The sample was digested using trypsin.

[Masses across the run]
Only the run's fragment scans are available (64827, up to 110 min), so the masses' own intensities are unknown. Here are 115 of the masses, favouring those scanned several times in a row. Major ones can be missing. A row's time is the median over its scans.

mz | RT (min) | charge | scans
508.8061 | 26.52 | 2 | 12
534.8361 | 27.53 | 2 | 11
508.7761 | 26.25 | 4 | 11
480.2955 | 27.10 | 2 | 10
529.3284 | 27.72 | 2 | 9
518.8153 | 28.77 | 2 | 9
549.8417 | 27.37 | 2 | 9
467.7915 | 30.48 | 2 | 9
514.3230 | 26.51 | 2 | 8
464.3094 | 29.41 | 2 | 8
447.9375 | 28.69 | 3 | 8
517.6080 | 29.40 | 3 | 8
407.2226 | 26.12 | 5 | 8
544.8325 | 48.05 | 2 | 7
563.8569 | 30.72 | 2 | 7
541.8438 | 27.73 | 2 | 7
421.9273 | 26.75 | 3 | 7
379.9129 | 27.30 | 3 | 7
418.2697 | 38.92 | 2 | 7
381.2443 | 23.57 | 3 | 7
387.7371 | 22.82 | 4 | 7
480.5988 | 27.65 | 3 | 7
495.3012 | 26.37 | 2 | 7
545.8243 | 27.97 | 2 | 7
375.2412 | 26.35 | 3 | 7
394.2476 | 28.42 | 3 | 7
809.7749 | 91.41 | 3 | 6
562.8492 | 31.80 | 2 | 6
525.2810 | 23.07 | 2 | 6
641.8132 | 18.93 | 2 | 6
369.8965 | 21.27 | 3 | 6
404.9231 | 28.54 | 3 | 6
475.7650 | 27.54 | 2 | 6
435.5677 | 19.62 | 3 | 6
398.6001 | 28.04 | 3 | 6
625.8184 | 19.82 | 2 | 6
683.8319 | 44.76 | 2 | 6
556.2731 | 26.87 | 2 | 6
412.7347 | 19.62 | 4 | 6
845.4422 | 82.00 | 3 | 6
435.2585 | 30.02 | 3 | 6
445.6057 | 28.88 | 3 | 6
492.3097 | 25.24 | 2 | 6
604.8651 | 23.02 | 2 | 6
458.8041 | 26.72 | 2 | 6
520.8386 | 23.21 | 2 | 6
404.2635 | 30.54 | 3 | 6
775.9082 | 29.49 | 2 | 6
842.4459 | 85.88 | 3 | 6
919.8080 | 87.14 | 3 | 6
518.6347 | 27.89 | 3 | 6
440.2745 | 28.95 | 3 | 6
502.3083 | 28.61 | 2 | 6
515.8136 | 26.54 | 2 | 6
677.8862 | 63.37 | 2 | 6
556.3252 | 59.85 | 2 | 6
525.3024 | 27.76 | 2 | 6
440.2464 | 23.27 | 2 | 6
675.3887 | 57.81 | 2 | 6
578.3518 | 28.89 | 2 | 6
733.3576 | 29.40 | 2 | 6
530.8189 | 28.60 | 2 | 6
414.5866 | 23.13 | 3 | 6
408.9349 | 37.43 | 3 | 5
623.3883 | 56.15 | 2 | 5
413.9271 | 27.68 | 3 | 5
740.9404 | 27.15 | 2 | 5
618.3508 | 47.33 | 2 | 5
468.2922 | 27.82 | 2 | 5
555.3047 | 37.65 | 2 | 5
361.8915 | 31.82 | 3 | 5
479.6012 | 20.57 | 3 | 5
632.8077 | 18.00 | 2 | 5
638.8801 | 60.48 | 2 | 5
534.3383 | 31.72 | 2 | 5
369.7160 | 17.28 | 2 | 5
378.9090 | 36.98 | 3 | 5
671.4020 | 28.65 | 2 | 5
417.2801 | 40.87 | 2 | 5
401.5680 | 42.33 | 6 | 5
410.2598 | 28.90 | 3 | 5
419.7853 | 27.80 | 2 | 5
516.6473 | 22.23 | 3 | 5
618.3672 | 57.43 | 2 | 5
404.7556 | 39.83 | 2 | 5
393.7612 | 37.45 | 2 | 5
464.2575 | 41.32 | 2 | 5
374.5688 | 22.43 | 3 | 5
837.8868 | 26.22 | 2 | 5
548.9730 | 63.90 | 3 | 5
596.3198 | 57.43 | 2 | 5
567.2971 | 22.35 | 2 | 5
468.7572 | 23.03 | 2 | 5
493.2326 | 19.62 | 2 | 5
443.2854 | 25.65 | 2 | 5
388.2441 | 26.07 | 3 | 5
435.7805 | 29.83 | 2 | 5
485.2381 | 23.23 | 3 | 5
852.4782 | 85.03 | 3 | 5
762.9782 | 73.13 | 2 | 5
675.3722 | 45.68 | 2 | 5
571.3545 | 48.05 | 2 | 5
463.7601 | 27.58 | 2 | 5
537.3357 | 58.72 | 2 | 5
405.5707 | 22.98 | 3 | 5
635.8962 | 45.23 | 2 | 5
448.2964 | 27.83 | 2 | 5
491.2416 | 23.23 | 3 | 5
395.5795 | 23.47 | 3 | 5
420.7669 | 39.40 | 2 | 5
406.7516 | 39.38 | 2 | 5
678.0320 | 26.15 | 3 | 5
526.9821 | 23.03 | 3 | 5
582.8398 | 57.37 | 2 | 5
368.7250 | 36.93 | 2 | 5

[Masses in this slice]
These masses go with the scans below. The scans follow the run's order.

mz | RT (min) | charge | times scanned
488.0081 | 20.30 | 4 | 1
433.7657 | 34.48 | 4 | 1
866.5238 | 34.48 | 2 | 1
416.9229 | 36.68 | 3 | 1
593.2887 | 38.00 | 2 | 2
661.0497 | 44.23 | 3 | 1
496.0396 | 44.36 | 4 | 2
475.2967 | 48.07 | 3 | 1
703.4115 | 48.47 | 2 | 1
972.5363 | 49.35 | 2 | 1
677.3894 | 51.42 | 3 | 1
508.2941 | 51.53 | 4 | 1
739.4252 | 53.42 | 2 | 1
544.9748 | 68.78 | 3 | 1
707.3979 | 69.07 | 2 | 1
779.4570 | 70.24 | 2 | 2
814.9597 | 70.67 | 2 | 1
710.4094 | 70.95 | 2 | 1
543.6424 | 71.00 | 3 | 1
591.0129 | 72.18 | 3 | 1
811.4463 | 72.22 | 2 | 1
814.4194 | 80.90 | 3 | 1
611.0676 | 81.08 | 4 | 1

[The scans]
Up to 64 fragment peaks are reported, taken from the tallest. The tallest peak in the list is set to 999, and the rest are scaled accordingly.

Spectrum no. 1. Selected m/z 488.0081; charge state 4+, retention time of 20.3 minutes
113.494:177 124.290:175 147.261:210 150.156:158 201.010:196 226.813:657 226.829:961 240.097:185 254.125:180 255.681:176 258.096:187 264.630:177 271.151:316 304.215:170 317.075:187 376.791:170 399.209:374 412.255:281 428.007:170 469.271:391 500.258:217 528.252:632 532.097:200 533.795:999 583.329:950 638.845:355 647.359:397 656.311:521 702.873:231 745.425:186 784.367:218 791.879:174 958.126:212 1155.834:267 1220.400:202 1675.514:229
Annotated peaks: 254.13 is b2-NH3, 264.63 is b4 2+, 271.15 is b2, 304.22 is y2 2+, 399.21 is b3, 412.26 is y4 2+, 469.27 is y5 2+, 500.26 is a4, 528.25 is b4, 533.80 is y6 2+, 583.33 is y7 2+, 638.85 is y8-NH3 2+, 647.36 is y8 2+, 656.31 is b5, 702.87 is y9-NH3 2+, 784.37 is b6
Best candidate: NRQEQQVENSEK(tmtpro)R
Estimated probability: 99%

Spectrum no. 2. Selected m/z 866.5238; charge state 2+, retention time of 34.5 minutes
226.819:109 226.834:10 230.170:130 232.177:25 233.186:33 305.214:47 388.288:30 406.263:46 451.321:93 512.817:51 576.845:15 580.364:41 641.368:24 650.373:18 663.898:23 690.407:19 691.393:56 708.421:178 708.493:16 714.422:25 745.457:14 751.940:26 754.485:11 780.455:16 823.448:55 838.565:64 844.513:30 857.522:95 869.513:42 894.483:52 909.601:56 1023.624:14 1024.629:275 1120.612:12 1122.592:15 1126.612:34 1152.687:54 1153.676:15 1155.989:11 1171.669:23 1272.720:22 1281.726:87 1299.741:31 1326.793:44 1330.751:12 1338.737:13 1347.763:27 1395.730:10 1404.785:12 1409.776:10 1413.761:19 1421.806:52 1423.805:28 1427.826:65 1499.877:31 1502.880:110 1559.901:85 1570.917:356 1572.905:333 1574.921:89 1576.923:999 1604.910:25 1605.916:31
Annotated peaks: 305.21 is intact tag, 406.26 is b1, 451.32 is y1, 512.82 is b4 2+, 576.85 is b5 2+, 580.36 is y2, 641.37 is b6 2+, 663.90 is y6 2+, 690.41 is y3-H2O, 691.39 is y3-NH3, 708.42 is y3, 823.45 is y4, 838.57 is b2, 857.52 is precursor-H2O 2+, 894.48 is y5, 909.60 is b3, 1024.63 is b4, 1152.69 is b5, 1281.73 is b6, 1326.79 is y6
Best candidate: (tmtpro)-TK(tmtpro)ADQEK(tmtpro)
Estimated probability: 99%

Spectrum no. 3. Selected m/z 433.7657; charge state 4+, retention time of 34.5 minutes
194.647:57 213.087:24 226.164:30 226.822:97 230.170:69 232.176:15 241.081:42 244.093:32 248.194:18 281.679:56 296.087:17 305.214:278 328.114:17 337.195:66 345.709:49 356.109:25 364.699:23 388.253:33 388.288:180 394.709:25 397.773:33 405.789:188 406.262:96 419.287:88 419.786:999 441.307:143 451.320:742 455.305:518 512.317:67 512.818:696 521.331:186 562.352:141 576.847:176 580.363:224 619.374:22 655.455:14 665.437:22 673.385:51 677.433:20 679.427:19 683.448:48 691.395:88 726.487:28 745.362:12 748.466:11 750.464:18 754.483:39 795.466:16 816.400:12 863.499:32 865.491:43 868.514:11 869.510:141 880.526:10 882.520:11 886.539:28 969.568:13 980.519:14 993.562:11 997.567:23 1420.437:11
Same neutral mass as scan 2, at another charge and at about the same time. The peaks in common include that scan's b1, b4 2+, b5 2+, y1 and y2.
Annotated peaks: 226.16 is y1 2+, 244.09 is DQ internal, 281.68 is y2-H2O 2+, 305.21 is intact tag, 345.71 is y3-H2O 2+, 406.26 is b1, 419.79 is b2 2+, 451.32 is y1, 455.31 is b3 2+, 512.82 is b4 2+, 562.35 is y2-H2O, 576.85 is b5 2+, 580.36 is y2, 619.37 is K(tmtpro)AD internal, 691.40 is y3-NH3
Best candidate: (tmtpro)-TK(tmtpro)ADQEK(tmtpro)
Estimated probability: 99%

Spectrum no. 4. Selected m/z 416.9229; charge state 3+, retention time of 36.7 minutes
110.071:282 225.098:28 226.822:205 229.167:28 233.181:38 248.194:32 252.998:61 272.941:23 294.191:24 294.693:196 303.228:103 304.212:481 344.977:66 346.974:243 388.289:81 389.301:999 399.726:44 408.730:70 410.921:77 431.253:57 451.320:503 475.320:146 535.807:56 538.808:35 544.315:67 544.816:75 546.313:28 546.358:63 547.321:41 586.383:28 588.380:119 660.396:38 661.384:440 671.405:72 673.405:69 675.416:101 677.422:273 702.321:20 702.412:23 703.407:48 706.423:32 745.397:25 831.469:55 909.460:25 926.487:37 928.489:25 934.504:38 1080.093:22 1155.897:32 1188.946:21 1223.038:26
Annotated peaks: no assignments
Best candidate: unidentified

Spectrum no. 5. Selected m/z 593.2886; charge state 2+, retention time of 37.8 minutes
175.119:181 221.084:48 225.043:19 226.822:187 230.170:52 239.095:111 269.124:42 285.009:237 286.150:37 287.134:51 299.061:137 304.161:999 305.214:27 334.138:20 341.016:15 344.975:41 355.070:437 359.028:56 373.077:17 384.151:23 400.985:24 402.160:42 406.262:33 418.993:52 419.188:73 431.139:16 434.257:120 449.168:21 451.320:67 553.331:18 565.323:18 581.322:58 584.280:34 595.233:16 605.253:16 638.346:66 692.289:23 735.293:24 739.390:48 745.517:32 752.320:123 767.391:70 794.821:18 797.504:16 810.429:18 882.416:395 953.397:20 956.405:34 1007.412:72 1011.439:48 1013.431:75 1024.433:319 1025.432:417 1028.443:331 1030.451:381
Annotated peaks: 175.12 is y1, 286.15 is y2-H2O, 287.13 is y2-NH3, 304.16 is y2, 305.21 is intact tag, 334.14 is FGE internal, 402.16 is y3-NH3, 406.26 is a1, 419.19 is y3, 431.14 is GEDE internal, 434.26 is b1, 449.17 is FGED internal, 553.33 is a2, 581.32 is b2, 584.28 is precursor-H2O 2+, 605.25 is y5, 638.35 is b3, 735.29 is y6-NH3, 739.39 is a4, 752.32 is y6, 767.39 is b4, 882.42 is b5
Best candidate: (tmtpro)-EFGEDER
Estimated probability: 99%

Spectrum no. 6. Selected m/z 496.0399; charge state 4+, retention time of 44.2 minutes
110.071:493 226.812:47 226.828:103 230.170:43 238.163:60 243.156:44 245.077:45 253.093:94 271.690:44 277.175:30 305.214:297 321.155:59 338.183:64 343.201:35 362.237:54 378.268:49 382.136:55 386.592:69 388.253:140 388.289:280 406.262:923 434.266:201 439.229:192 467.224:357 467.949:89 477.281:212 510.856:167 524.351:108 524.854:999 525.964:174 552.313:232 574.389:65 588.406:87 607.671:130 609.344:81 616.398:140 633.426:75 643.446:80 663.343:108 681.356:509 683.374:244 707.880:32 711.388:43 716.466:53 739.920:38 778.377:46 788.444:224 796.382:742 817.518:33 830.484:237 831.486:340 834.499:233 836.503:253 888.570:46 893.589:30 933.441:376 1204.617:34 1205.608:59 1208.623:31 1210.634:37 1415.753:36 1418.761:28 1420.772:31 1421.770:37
Annotated peaks: 110.07 is Imm-H, 245.08 is DE internal, 253.09 is HD internal, 305.21 is intact tag, 321.16 is y2-NH3, 338.18 is y2, 378.27 is a1, 382.14 is HDE internal, 406.26 is b1, 434.27 is b6 3+, 439.23 is y3, 467.22 is y7 2+, 477.28 is b7 3+, 524.85 is b4 2+, 525.96 is y10 3+, 552.31 is y4, 588.41 is a3, 616.40 is b3, 643.45 is PIK(tmtpro) internal, 663.34 is y5-H2O, 681.36 is y5, 683.37 is y8 2+, 739.92 is y9 2+, 778.38 is y6-H2O, 788.44 is y10 2+, 796.38 is y6, 933.44 is y7
Best candidate: (tmtpro)-TPIK(tmtpro)HDEITYR
Estimated probability: 99%

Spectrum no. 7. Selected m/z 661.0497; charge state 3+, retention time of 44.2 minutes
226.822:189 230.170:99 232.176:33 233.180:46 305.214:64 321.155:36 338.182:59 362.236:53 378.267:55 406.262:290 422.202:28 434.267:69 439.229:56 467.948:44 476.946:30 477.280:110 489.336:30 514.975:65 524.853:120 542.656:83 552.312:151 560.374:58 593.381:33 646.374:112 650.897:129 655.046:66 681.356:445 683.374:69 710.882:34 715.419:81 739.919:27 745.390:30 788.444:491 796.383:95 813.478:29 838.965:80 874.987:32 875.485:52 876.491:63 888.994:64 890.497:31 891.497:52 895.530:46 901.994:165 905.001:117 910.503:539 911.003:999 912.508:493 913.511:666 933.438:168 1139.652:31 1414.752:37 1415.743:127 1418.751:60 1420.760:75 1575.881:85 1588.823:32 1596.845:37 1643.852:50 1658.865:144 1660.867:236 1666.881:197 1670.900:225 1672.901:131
The same neutral mass as scan 6, in a different charge state and at about the same time. Shared peaks include scan 6's y3, y4, y5, y6, y7, y8 2+, y9 2+ and y10 2+.
Annotated peaks: 305.21 is intact tag, 321.16 is y2-NH3, 338.18 is y2, 378.27 is a1, 406.26 is b1, 422.20 is y3-NH3, 439.23 is y3, 524.85 is b4 2+, 552.31 is y4, 593.38 is b5 2+, 650.90 is b6 2+, 655.05 is precursor-H2O 3+, 681.36 is y5, 683.37 is y8 2+, 715.42 is b7 2+, 739.92 is y9 2+, 788.44 is y10 2+, 796.38 is y6, 813.48 is b9-H2O 2+, 895.53 is PIK(tmtpro)HD internal, 933.44 is y7, 1575.88 is y10
Best candidate: (tmtpro)-TPIK(tmtpro)HDEITYR
Estimated probability: 99%

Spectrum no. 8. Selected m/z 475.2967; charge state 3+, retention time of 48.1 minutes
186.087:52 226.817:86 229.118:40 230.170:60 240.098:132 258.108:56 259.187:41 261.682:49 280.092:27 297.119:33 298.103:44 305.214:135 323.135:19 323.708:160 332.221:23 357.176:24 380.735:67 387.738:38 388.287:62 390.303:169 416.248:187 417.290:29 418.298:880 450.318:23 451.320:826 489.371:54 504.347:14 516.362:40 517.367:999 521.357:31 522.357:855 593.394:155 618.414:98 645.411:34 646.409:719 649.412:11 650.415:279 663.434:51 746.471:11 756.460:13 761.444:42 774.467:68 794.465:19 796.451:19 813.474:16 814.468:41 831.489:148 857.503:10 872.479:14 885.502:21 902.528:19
Annotated peaks: 186.09 is QG internal, 229.12 is VE internal, 240.10 is EQ-H2O internal, 258.11 is EQ internal, 261.68 is y2 2+, 305.21 is intact tag, 357.18 is VEQ internal, 390.30 is a1, 418.30 is b1, 451.32 is y1, 489.37 is a2, 504.35 is y2-H2O, 517.37 is b2, 522.36 is y2, 593.39 is y3, 618.41 is a3, 646.41 is b3, 650.42 is y4, 746.47 is a4, 756.46 is b4-H2O, 761.44 is y5-NH3, 774.47 is b4, 813.47 is b5-H2O, 814.47 is b5-NH3, 831.49 is b5, 885.50 is b6-NH3, 902.53 is b6
Best candidate: (tmtpro)-IVEQGAAK(tmtpro)
Estimated probability: 99%

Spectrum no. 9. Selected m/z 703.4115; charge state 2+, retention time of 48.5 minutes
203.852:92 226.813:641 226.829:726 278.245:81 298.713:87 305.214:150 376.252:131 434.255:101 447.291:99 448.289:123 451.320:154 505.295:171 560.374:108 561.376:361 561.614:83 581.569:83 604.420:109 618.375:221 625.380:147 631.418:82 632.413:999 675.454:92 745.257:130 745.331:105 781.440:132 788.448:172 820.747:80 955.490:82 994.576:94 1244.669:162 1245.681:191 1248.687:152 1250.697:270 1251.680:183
Annotated peaks: 305.21 is intact tag, 434.26 is b1, 451.32 is y1, 505.30 is b2, 618.38 is b3, 625.38 is y3, 781.44 is b4, 788.45 is y4, 955.49 is b6
Best candidate: (tmtpro)-EAIYSSK(tmtpro)
Estimated probability: 98%

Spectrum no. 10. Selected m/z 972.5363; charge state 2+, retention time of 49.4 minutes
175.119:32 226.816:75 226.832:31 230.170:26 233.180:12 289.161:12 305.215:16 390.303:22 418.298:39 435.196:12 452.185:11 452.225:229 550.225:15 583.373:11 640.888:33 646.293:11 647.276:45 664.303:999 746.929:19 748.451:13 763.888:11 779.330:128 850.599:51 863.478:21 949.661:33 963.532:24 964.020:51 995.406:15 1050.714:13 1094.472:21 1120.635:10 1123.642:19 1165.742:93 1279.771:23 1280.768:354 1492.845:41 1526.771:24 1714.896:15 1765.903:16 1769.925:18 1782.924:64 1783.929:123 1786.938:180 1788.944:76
Annotated peaks: 175.12 is y1, 289.16 is y2, 305.22 is intact tag, 390.30 is a1, 418.30 is b1, 435.20 is y3-NH3, 452.23 is y3, 550.23 is y4-NH3, 583.37 is b5 2+, 640.89 is b6 2+, 646.29 is y5-H2O, 647.28 is y5-NH3, 664.30 is y5, 746.93 is b8 2+, 748.45 is K(tmtpro)VTD internal, 763.89 is y10 2+, 779.33 is y6, 850.60 is b2, 949.66 is b3, 963.53 is precursor-H2O 2+, 964.02 is precursor-NH3 2+, 995.41 is y8, 1050.71 is b4, 1094.47 is y9, 1165.74 is b5, 1280.77 is b6, 1492.85 is b8, 1526.77 is y10
Best candidate: (tmtpro)-IK(tmtpro)VTDDPDYNR
Estimated probability: 99%

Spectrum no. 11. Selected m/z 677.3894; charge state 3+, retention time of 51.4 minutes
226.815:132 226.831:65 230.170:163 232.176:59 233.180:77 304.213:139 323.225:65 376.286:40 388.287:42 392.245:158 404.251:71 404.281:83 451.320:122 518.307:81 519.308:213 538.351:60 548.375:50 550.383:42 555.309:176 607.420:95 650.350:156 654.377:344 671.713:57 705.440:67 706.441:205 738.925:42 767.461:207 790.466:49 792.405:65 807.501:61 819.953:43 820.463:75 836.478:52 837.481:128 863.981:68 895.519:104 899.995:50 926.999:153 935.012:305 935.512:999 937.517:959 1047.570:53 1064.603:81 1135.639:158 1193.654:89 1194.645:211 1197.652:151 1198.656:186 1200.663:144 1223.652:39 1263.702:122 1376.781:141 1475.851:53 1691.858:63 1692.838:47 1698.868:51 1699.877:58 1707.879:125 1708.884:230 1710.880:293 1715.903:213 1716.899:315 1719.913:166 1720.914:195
Annotated peaks: 304.21 is y2 2+, 392.25 is b1, 404.25 is y4 2+, 555.31 is b2, 607.42 is y2, 654.38 is b3, 671.71 is precursor-NH3 3+, 767.46 is b4, 790.47 is y4-NH3, 807.50 is y4, 819.95 is y11 2+, 895.52 is b5, 1047.57 is y6-NH3, 1064.60 is y6, 1135.64 is y7, 1223.65 is b8, 1263.70 is y8, 1376.78 is y9, 1475.85 is y10
Best candidate: (tmtpro)-SYVLQAQEAEK(tmtpro)R
Estimated probability: 99%

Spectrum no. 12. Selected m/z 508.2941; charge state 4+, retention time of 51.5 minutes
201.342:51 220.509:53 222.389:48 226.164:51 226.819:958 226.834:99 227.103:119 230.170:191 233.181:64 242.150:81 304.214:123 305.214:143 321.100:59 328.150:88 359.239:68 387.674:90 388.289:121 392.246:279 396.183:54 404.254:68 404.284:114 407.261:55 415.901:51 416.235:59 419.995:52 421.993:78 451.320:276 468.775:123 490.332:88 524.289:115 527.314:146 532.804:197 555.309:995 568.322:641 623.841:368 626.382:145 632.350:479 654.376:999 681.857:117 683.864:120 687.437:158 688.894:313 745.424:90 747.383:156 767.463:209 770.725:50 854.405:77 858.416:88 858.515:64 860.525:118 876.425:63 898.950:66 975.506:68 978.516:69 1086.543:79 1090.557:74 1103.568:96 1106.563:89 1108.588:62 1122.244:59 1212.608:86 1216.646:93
Same neutral mass as scan 11, at another charge and at about the same time. Shared peaks include scan 11's b1, b2, b3, b4, y2 2+ and y4 2+.
Annotated peaks: 242.15 is LQ internal, 304.21 is y2 2+, 305.21 is intact tag, 392.25 is b1, 404.25 is y4 2+, 468.78 is y5 2+, 524.29 is y6-NH3 2+, 527.31 is a2, 532.80 is y6 2+, 555.31 is b2, 568.32 is y7 2+, 623.84 is y8-NH3 2+, 626.38 is a3, 632.35 is y8 2+, 654.38 is b3, 688.89 is y9 2+, 767.46 is b4
Best candidate: (tmtpro)-SYVLQAQEAEK(tmtpro)R
Estimated probability: 99%

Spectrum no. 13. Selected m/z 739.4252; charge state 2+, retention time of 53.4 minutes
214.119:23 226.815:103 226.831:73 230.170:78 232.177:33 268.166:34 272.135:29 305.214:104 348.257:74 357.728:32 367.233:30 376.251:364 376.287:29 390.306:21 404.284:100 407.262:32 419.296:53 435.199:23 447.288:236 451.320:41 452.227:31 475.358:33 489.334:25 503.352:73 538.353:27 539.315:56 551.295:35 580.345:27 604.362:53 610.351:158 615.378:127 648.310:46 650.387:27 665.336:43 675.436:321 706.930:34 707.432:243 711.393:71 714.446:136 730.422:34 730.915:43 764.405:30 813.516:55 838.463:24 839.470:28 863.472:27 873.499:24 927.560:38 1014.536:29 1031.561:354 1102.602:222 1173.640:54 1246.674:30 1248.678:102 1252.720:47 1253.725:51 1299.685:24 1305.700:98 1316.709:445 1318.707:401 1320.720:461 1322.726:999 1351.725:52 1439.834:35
Annotated peaks: 268.17 is PAV internal, 272.14 is y2-NH3, 305.21 is intact tag, 348.26 is a1, 367.23 is PAVV internal, 376.25 is b1, 419.30 is a2, 435.20 is y3-NH3, 447.29 is b2, 452.23 is y3, 551.30 is y4, 580.35 is PAVVNV internal, 615.38 is b4, 648.31 is y5-NH3, 665.34 is y5, 714.45 is b5, 730.42 is precursor-H2O 2+, 730.92 is precursor-NH3 2+, 764.41 is y6, 813.52 is b6, 863.47 is y7, 927.56 is b7, 1014.54 is y9-NH3, 1031.56 is y9, 1102.60 is y10
Best candidate: (tmtpro)-AAPAVVNVYNR
Estimated probability: 99%

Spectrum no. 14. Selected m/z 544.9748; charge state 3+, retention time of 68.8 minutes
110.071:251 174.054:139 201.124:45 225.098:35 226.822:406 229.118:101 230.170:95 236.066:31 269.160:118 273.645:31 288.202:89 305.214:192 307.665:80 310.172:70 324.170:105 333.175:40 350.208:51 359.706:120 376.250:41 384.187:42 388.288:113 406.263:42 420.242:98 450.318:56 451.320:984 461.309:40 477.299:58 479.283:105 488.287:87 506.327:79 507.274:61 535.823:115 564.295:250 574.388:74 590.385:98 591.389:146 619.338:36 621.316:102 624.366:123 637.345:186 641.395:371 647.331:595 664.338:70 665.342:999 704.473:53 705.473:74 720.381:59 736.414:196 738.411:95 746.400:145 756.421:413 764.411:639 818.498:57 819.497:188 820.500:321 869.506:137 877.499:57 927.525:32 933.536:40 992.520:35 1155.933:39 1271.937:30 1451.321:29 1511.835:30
Annotated peaks: 201.12 is TV internal, 229.12 is LD internal, 305.21 is intact tag, 420.24 is b1, 451.32 is y1, 479.28 is a2, 507.27 is b2, 564.30 is b3, 624.37 is y2-NH3, 637.35 is a4, 641.40 is y2, 647.33 is b4-H2O, 665.34 is b4, 736.41 is a5, 738.41 is y3-H2O, 746.40 is b5-H2O, 756.42 is y3, 764.41 is b5, 869.51 is y4, 877.50 is b6, 992.52 is b7
Best candidate: (tmtpro)-DSGTVLDW(kyn)K(tmtpro)
Estimated probability: 90%

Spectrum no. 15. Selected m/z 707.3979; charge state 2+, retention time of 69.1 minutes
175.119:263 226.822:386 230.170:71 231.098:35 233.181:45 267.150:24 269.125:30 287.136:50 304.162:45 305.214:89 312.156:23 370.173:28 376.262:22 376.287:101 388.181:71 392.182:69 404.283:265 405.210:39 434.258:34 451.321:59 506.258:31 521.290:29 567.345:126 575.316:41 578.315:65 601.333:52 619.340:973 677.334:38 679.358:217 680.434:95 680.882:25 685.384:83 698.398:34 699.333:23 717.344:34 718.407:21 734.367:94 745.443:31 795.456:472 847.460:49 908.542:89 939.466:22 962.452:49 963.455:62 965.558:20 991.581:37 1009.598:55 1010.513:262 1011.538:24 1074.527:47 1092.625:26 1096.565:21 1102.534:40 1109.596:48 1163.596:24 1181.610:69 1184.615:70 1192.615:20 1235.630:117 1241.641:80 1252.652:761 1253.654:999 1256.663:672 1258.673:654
Annotated peaks: 175.12 is y1, 287.14 is y2-NH3, 304.16 is y2, 305.21 is intact tag, 376.29 is a1, 388.18 is y3-NH3, 392.18 is YLD internal, 404.28 is b1, 405.21 is y3, 506.26 is y4, 567.35 is b2, 601.33 is y5-H2O, 619.34 is y5, 680.43 is b3, 698.40 is precursor-H2O 2+, 717.34 is y6-NH3, 734.37 is y6, 795.46 is b4, 847.46 is y7, 908.54 is b5, 991.58 is b6-H2O, 1009.60 is b6, 1010.51 is y8, 1092.63 is b7-H2O
Best candidate: (tmtpro)-VYLDLTTER
Estimated probability: 99%

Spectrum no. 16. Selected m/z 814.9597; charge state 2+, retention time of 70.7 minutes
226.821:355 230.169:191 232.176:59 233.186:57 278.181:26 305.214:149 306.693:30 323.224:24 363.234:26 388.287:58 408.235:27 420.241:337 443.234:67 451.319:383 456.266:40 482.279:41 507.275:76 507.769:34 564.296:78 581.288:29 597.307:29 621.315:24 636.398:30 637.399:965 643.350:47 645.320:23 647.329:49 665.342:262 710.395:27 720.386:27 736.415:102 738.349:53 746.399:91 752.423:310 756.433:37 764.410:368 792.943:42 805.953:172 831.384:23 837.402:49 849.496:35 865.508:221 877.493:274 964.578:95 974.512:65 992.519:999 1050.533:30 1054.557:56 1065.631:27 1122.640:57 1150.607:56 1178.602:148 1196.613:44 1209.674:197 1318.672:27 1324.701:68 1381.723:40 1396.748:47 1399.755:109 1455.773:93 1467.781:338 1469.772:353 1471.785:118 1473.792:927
Relative to scan 14, this peptide measures about 4.00 Da lighter. Recurring here: that scan's b1, b2, b3, b4, b5, b6, b7 and y1. Shifted by that mass: scan 14's y2 to 637.40, y3 to 752.42, y4 to 865.51.
Annotated peaks: 305.21 is intact tag, 420.24 is b1, 451.32 is y1, 507.28 is b2, 564.30 is b3, 637.40 is y2, 647.33 is b4-H2O, 665.34 is b4, 736.42 is a5, 746.40 is b5-H2O, 752.42 is y3, 764.41 is b5, 805.95 is precursor-H2O 2+, 849.50 is a6, 865.51 is y4, 877.49 is b6, 964.58 is y5, 974.51 is b7-H2O, 992.52 is b7, 1065.63 is y6, 1122.64 is y7, 1150.61 is a8, 1178.60 is b8, 1209.67 is y8
Best candidate: (tmtpro)-DSGTVLDWK(tmtpro)
Estimated probability: 99%

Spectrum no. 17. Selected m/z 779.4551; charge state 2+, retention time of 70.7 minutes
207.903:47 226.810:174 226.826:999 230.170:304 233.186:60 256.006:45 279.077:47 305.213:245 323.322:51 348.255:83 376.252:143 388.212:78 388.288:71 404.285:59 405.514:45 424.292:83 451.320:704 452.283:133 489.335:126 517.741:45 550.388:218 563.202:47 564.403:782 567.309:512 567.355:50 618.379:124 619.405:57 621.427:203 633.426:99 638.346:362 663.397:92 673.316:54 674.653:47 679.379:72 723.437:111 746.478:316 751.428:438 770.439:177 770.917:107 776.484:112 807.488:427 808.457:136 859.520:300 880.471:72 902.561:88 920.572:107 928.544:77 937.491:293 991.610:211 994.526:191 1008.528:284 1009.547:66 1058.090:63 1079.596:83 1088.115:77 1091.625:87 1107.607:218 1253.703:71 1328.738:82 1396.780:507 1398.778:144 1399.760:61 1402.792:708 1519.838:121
Annotated peaks: 305.21 is intact tag, 424.29 is a1, 451.32 is y1, 452.28 is b1, 564.40 is y2, 621.43 is y3, 638.35 is b3, 808.46 is b5, 902.56 is y6-H2O, 920.57 is y6, 937.49 is b6, 994.53 is b7, 1107.61 is b8
Best candidate: (tmtpro)-FEGAVEGLK(tmtpro)
Estimated probability: 50%

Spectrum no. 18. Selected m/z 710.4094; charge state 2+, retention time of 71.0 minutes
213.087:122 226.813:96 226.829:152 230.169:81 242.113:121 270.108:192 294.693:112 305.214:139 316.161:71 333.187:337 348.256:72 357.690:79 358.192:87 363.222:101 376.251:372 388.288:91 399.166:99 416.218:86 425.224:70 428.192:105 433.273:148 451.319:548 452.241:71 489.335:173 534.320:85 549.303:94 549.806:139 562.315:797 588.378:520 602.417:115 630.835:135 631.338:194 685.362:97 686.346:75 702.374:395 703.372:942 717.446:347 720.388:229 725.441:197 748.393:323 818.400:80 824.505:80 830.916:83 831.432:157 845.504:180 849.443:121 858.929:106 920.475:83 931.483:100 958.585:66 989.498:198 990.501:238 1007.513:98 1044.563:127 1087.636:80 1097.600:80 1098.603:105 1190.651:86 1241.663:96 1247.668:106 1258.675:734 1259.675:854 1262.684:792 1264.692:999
Annotated peaks: 305.21 is intact tag, 316.16 is y3-NH3, 333.19 is y3, 348.26 is a1, 376.25 is b1, 489.34 is b2, 602.42 is b3, 685.36 is y6-H2O, 686.35 is y6-NH3, 703.37 is y6, 717.45 is b4, 818.40 is y7, 845.50 is b5, 931.48 is y8, 958.59 is b6, 1044.56 is y9, 1087.64 is b7
Best candidate: (tmtpro)-AILDQLEGTR
Estimated probability: 99%
Further peaks fit a co-eluting peptide: (tmtpro)-AGEWTASIGPDWYGTDVHHK(tmtpro) (4+), giving 433.27 is b2, 451.32 is y1, 562.32 is b3, 588.38 is y2, 725.44 is y3, 748.39 is b4, 824.51 is y4, 849.44 is b5, 920.48 is b6, 1007.51 is b7, 1097.60 is y7

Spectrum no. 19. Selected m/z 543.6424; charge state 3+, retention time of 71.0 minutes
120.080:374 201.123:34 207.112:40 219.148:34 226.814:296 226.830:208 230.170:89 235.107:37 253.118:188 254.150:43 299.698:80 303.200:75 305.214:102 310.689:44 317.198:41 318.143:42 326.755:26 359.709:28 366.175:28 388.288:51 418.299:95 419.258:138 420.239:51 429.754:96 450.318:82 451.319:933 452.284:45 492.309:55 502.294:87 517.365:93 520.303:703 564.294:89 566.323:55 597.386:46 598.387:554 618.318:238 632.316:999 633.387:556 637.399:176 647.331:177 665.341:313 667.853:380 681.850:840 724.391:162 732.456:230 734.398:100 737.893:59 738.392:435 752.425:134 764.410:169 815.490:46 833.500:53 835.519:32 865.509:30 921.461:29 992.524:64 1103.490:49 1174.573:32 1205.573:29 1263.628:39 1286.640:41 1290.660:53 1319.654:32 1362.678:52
Same neutral mass as scan 16, at another charge and at about the same time. Recurring here: that scan's b3, b4, b5, b7, y1, y2, y3 and y4.
Annotated peaks: 305.21 is intact tag, 310.69 is y2-NH3 2+, 420.24 is b1, 451.32 is y1, 564.29 is b3, 637.40 is y2, 647.33 is b4-H2O, 665.34 is b4, 752.43 is y3, 764.41 is b5, 865.51 is y4, 992.52 is b7
Best candidate: (tmtpro)-DSGTVLDWK(tmtpro)
Estimated probability: 99%

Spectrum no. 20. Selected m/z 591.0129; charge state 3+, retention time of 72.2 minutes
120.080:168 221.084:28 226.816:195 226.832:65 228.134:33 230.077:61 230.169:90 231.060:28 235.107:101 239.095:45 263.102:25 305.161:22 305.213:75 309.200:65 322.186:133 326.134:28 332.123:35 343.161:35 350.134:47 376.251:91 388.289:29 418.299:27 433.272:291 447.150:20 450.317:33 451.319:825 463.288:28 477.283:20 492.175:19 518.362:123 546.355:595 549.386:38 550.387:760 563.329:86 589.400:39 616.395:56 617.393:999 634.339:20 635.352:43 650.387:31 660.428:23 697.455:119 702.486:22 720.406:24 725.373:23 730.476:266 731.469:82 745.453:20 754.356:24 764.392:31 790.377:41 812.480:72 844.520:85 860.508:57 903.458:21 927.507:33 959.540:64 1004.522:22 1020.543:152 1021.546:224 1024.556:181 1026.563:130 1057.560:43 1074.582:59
Annotated peaks: 120.08 is Imm-F, 228.13 is LN internal, 230.08 is ND internal, 231.06 is DN(deam) internal, 235.11 is N(deam)F-CO internal, 263.10 is N(deam)F internal, 305.21 is intact tag, 343.16 is LND internal, 376.25 is b1, 433.27 is b2, 451.32 is y1, 492.18 is NDN(deam)F internal, 518.36 is a3, 546.36 is b3, 550.39 is y2, 589.40 is a4, 617.39 is b4, 697.46 is y3, 702.49 is a5, 730.48 is b5, 812.48 is y4, 844.52 is b6, 927.51 is y5, 959.54 is b7, 1074.58 is b8
Best candidate: (tmtpro)-AGIALNDN(deam)FVK(tmtpro)
Estimated probability: 99%

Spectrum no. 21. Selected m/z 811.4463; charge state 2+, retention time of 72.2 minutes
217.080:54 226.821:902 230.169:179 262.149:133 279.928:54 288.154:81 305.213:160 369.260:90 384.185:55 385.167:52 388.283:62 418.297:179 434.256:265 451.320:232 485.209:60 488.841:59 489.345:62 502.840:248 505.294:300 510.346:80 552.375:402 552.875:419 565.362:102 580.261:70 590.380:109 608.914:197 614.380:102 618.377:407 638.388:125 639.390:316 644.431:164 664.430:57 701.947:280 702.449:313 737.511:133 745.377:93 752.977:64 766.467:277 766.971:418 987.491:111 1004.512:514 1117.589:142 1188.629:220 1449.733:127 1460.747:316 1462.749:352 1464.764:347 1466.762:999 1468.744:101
Annotated peaks: 262.15 is y2, 305.21 is intact tag, 434.26 is b1, 505.29 is b2, 590.38 is a3, 618.38 is b3, 987.49 is y8-NH3, 1004.51 is y8, 1117.59 is y9, 1188.63 is y10
Best candidate: (tmtpro)-EAIPFLQQESR
Estimated probability: 90%

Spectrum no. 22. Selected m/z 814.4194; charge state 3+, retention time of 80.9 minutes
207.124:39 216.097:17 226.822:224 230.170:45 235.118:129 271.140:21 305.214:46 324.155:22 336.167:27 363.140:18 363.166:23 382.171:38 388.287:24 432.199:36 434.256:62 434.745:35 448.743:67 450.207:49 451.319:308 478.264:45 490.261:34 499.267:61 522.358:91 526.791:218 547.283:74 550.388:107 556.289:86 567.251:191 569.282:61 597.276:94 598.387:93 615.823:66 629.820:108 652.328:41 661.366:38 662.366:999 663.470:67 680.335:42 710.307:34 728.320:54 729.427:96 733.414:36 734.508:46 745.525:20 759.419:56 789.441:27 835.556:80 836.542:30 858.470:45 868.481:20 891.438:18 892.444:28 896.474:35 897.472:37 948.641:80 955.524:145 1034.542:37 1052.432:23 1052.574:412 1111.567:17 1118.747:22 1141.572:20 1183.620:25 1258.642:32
Annotated peaks: 207.12 is PH-CO internal, 216.10 is TN internal, 235.12 is PH internal, 305.21 is intact tag, 324.16 is PPE internal, 336.17 is PHT internal, 363.17 is TNF internal, 434.26 is b1, 448.74 is b5 2+, 450.21 is PHTN internal, 451.32 is y1, 478.26 is y5 2+, 490.26 is b6-H2O 2+, 499.27 is b6 2+, 526.79 is y6 2+, 547.28 is b7-H2O 2+, 556.29 is b7 2+, 597.28 is PHTNF internal, 598.39 is y2, 629.82 is b8 2+, 662.37 is b3, 728.32 is PHTNFM internal, 729.43 is y3, 759.42 is b4, 858.47 is y4, 868.48 is a5, 896.47 is b5, 897.47 is b5 isotope, 955.52 is y5, 1052.57 is y6, 1111.57 is b7, 1183.62 is y7, 1258.64 is b8
Best candidate: (tmtpro)-ELDPHTNFMPPEMFK(tmtpro)
Estimated probability: 99%

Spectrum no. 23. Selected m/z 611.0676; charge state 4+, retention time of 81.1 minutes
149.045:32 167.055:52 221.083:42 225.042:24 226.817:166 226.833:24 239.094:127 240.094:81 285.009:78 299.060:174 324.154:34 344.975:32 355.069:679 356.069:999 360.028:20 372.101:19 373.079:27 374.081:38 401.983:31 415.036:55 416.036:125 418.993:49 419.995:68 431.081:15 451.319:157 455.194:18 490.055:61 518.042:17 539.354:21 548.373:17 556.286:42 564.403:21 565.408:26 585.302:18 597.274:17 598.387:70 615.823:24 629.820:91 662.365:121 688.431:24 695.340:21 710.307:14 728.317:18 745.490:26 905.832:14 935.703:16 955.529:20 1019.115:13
The same neutral mass as scan 22, in a different charge state and at about the same time. Recurring here: that scan's b3, b7 2+, b8 2+, y1, y2 and y5.
Annotated peaks: 451.32 is y1, 556.29 is b7 2+, 598.39 is y2, 629.82 is b8 2+, 662.37 is b3, 695.34 is b9 2+, 955.53 is y5
Best candidate: (tmtpro)-ELDPHTNFMPPEMFK(tmtpro)
Estimated probability: 90%

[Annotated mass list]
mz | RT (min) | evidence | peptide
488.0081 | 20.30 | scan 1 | NRQEQQVENSEK(tmtpro)R
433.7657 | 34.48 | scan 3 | (tmtpro)-TK(tmtpro)ADQEK(tmtpro)
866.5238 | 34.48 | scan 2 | (tmtpro)-TK(tmtpro)ADQEK(tmtpro)
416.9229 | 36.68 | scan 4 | unknown
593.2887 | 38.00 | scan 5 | (tmtpro)-EFGEDER
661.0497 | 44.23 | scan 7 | (tmtpro)-TPIK(tmtpro)HDEITYR
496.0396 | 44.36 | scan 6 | (tmtpro)-TPIK(tmtpro)HDEITYR
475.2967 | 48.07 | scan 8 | (tmtpro)-IVEQGAAK(tmtpro)
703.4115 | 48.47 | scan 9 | (tmtpro)-EAIYSSK(tmtpro)
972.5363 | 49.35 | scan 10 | (tmtpro)-IK(tmtpro)VTDDPDYNR
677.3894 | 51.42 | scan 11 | (tmtpro)-SYVLQAQEAEK(tmtpro)R
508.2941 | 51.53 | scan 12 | (tmtpro)-SYVLQAQEAEK(tmtpro)R
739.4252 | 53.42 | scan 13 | (tmtpro)-AAPAVVNVYNR
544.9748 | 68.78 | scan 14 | (tmtpro)-DSGTVLDW(kyn)K(tmtpro)
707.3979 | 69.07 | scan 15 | (tmtpro)-VYLDLTTER
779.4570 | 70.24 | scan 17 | (tmtpro)-FEGAVEGLK(tmtpro) (uncertain)
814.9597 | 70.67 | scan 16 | (tmtpro)-DSGTVLDWK(tmtpro)
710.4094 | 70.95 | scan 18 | (tmtpro)-AILDQLEGTR
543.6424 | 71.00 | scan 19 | (tmtpro)-DSGTVLDWK(tmtpro)
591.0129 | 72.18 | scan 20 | (tmtpro)-AGIALNDN(deam)FVK(tmtpro)
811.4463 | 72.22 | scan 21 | (tmtpro)-EAIPFLQQESR
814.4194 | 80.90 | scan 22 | (tmtpro)-ELDPHTNFMPPEMFK(tmtpro)
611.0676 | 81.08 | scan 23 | (tmtpro)-ELDPHTNFMPPEMFK(tmtpro)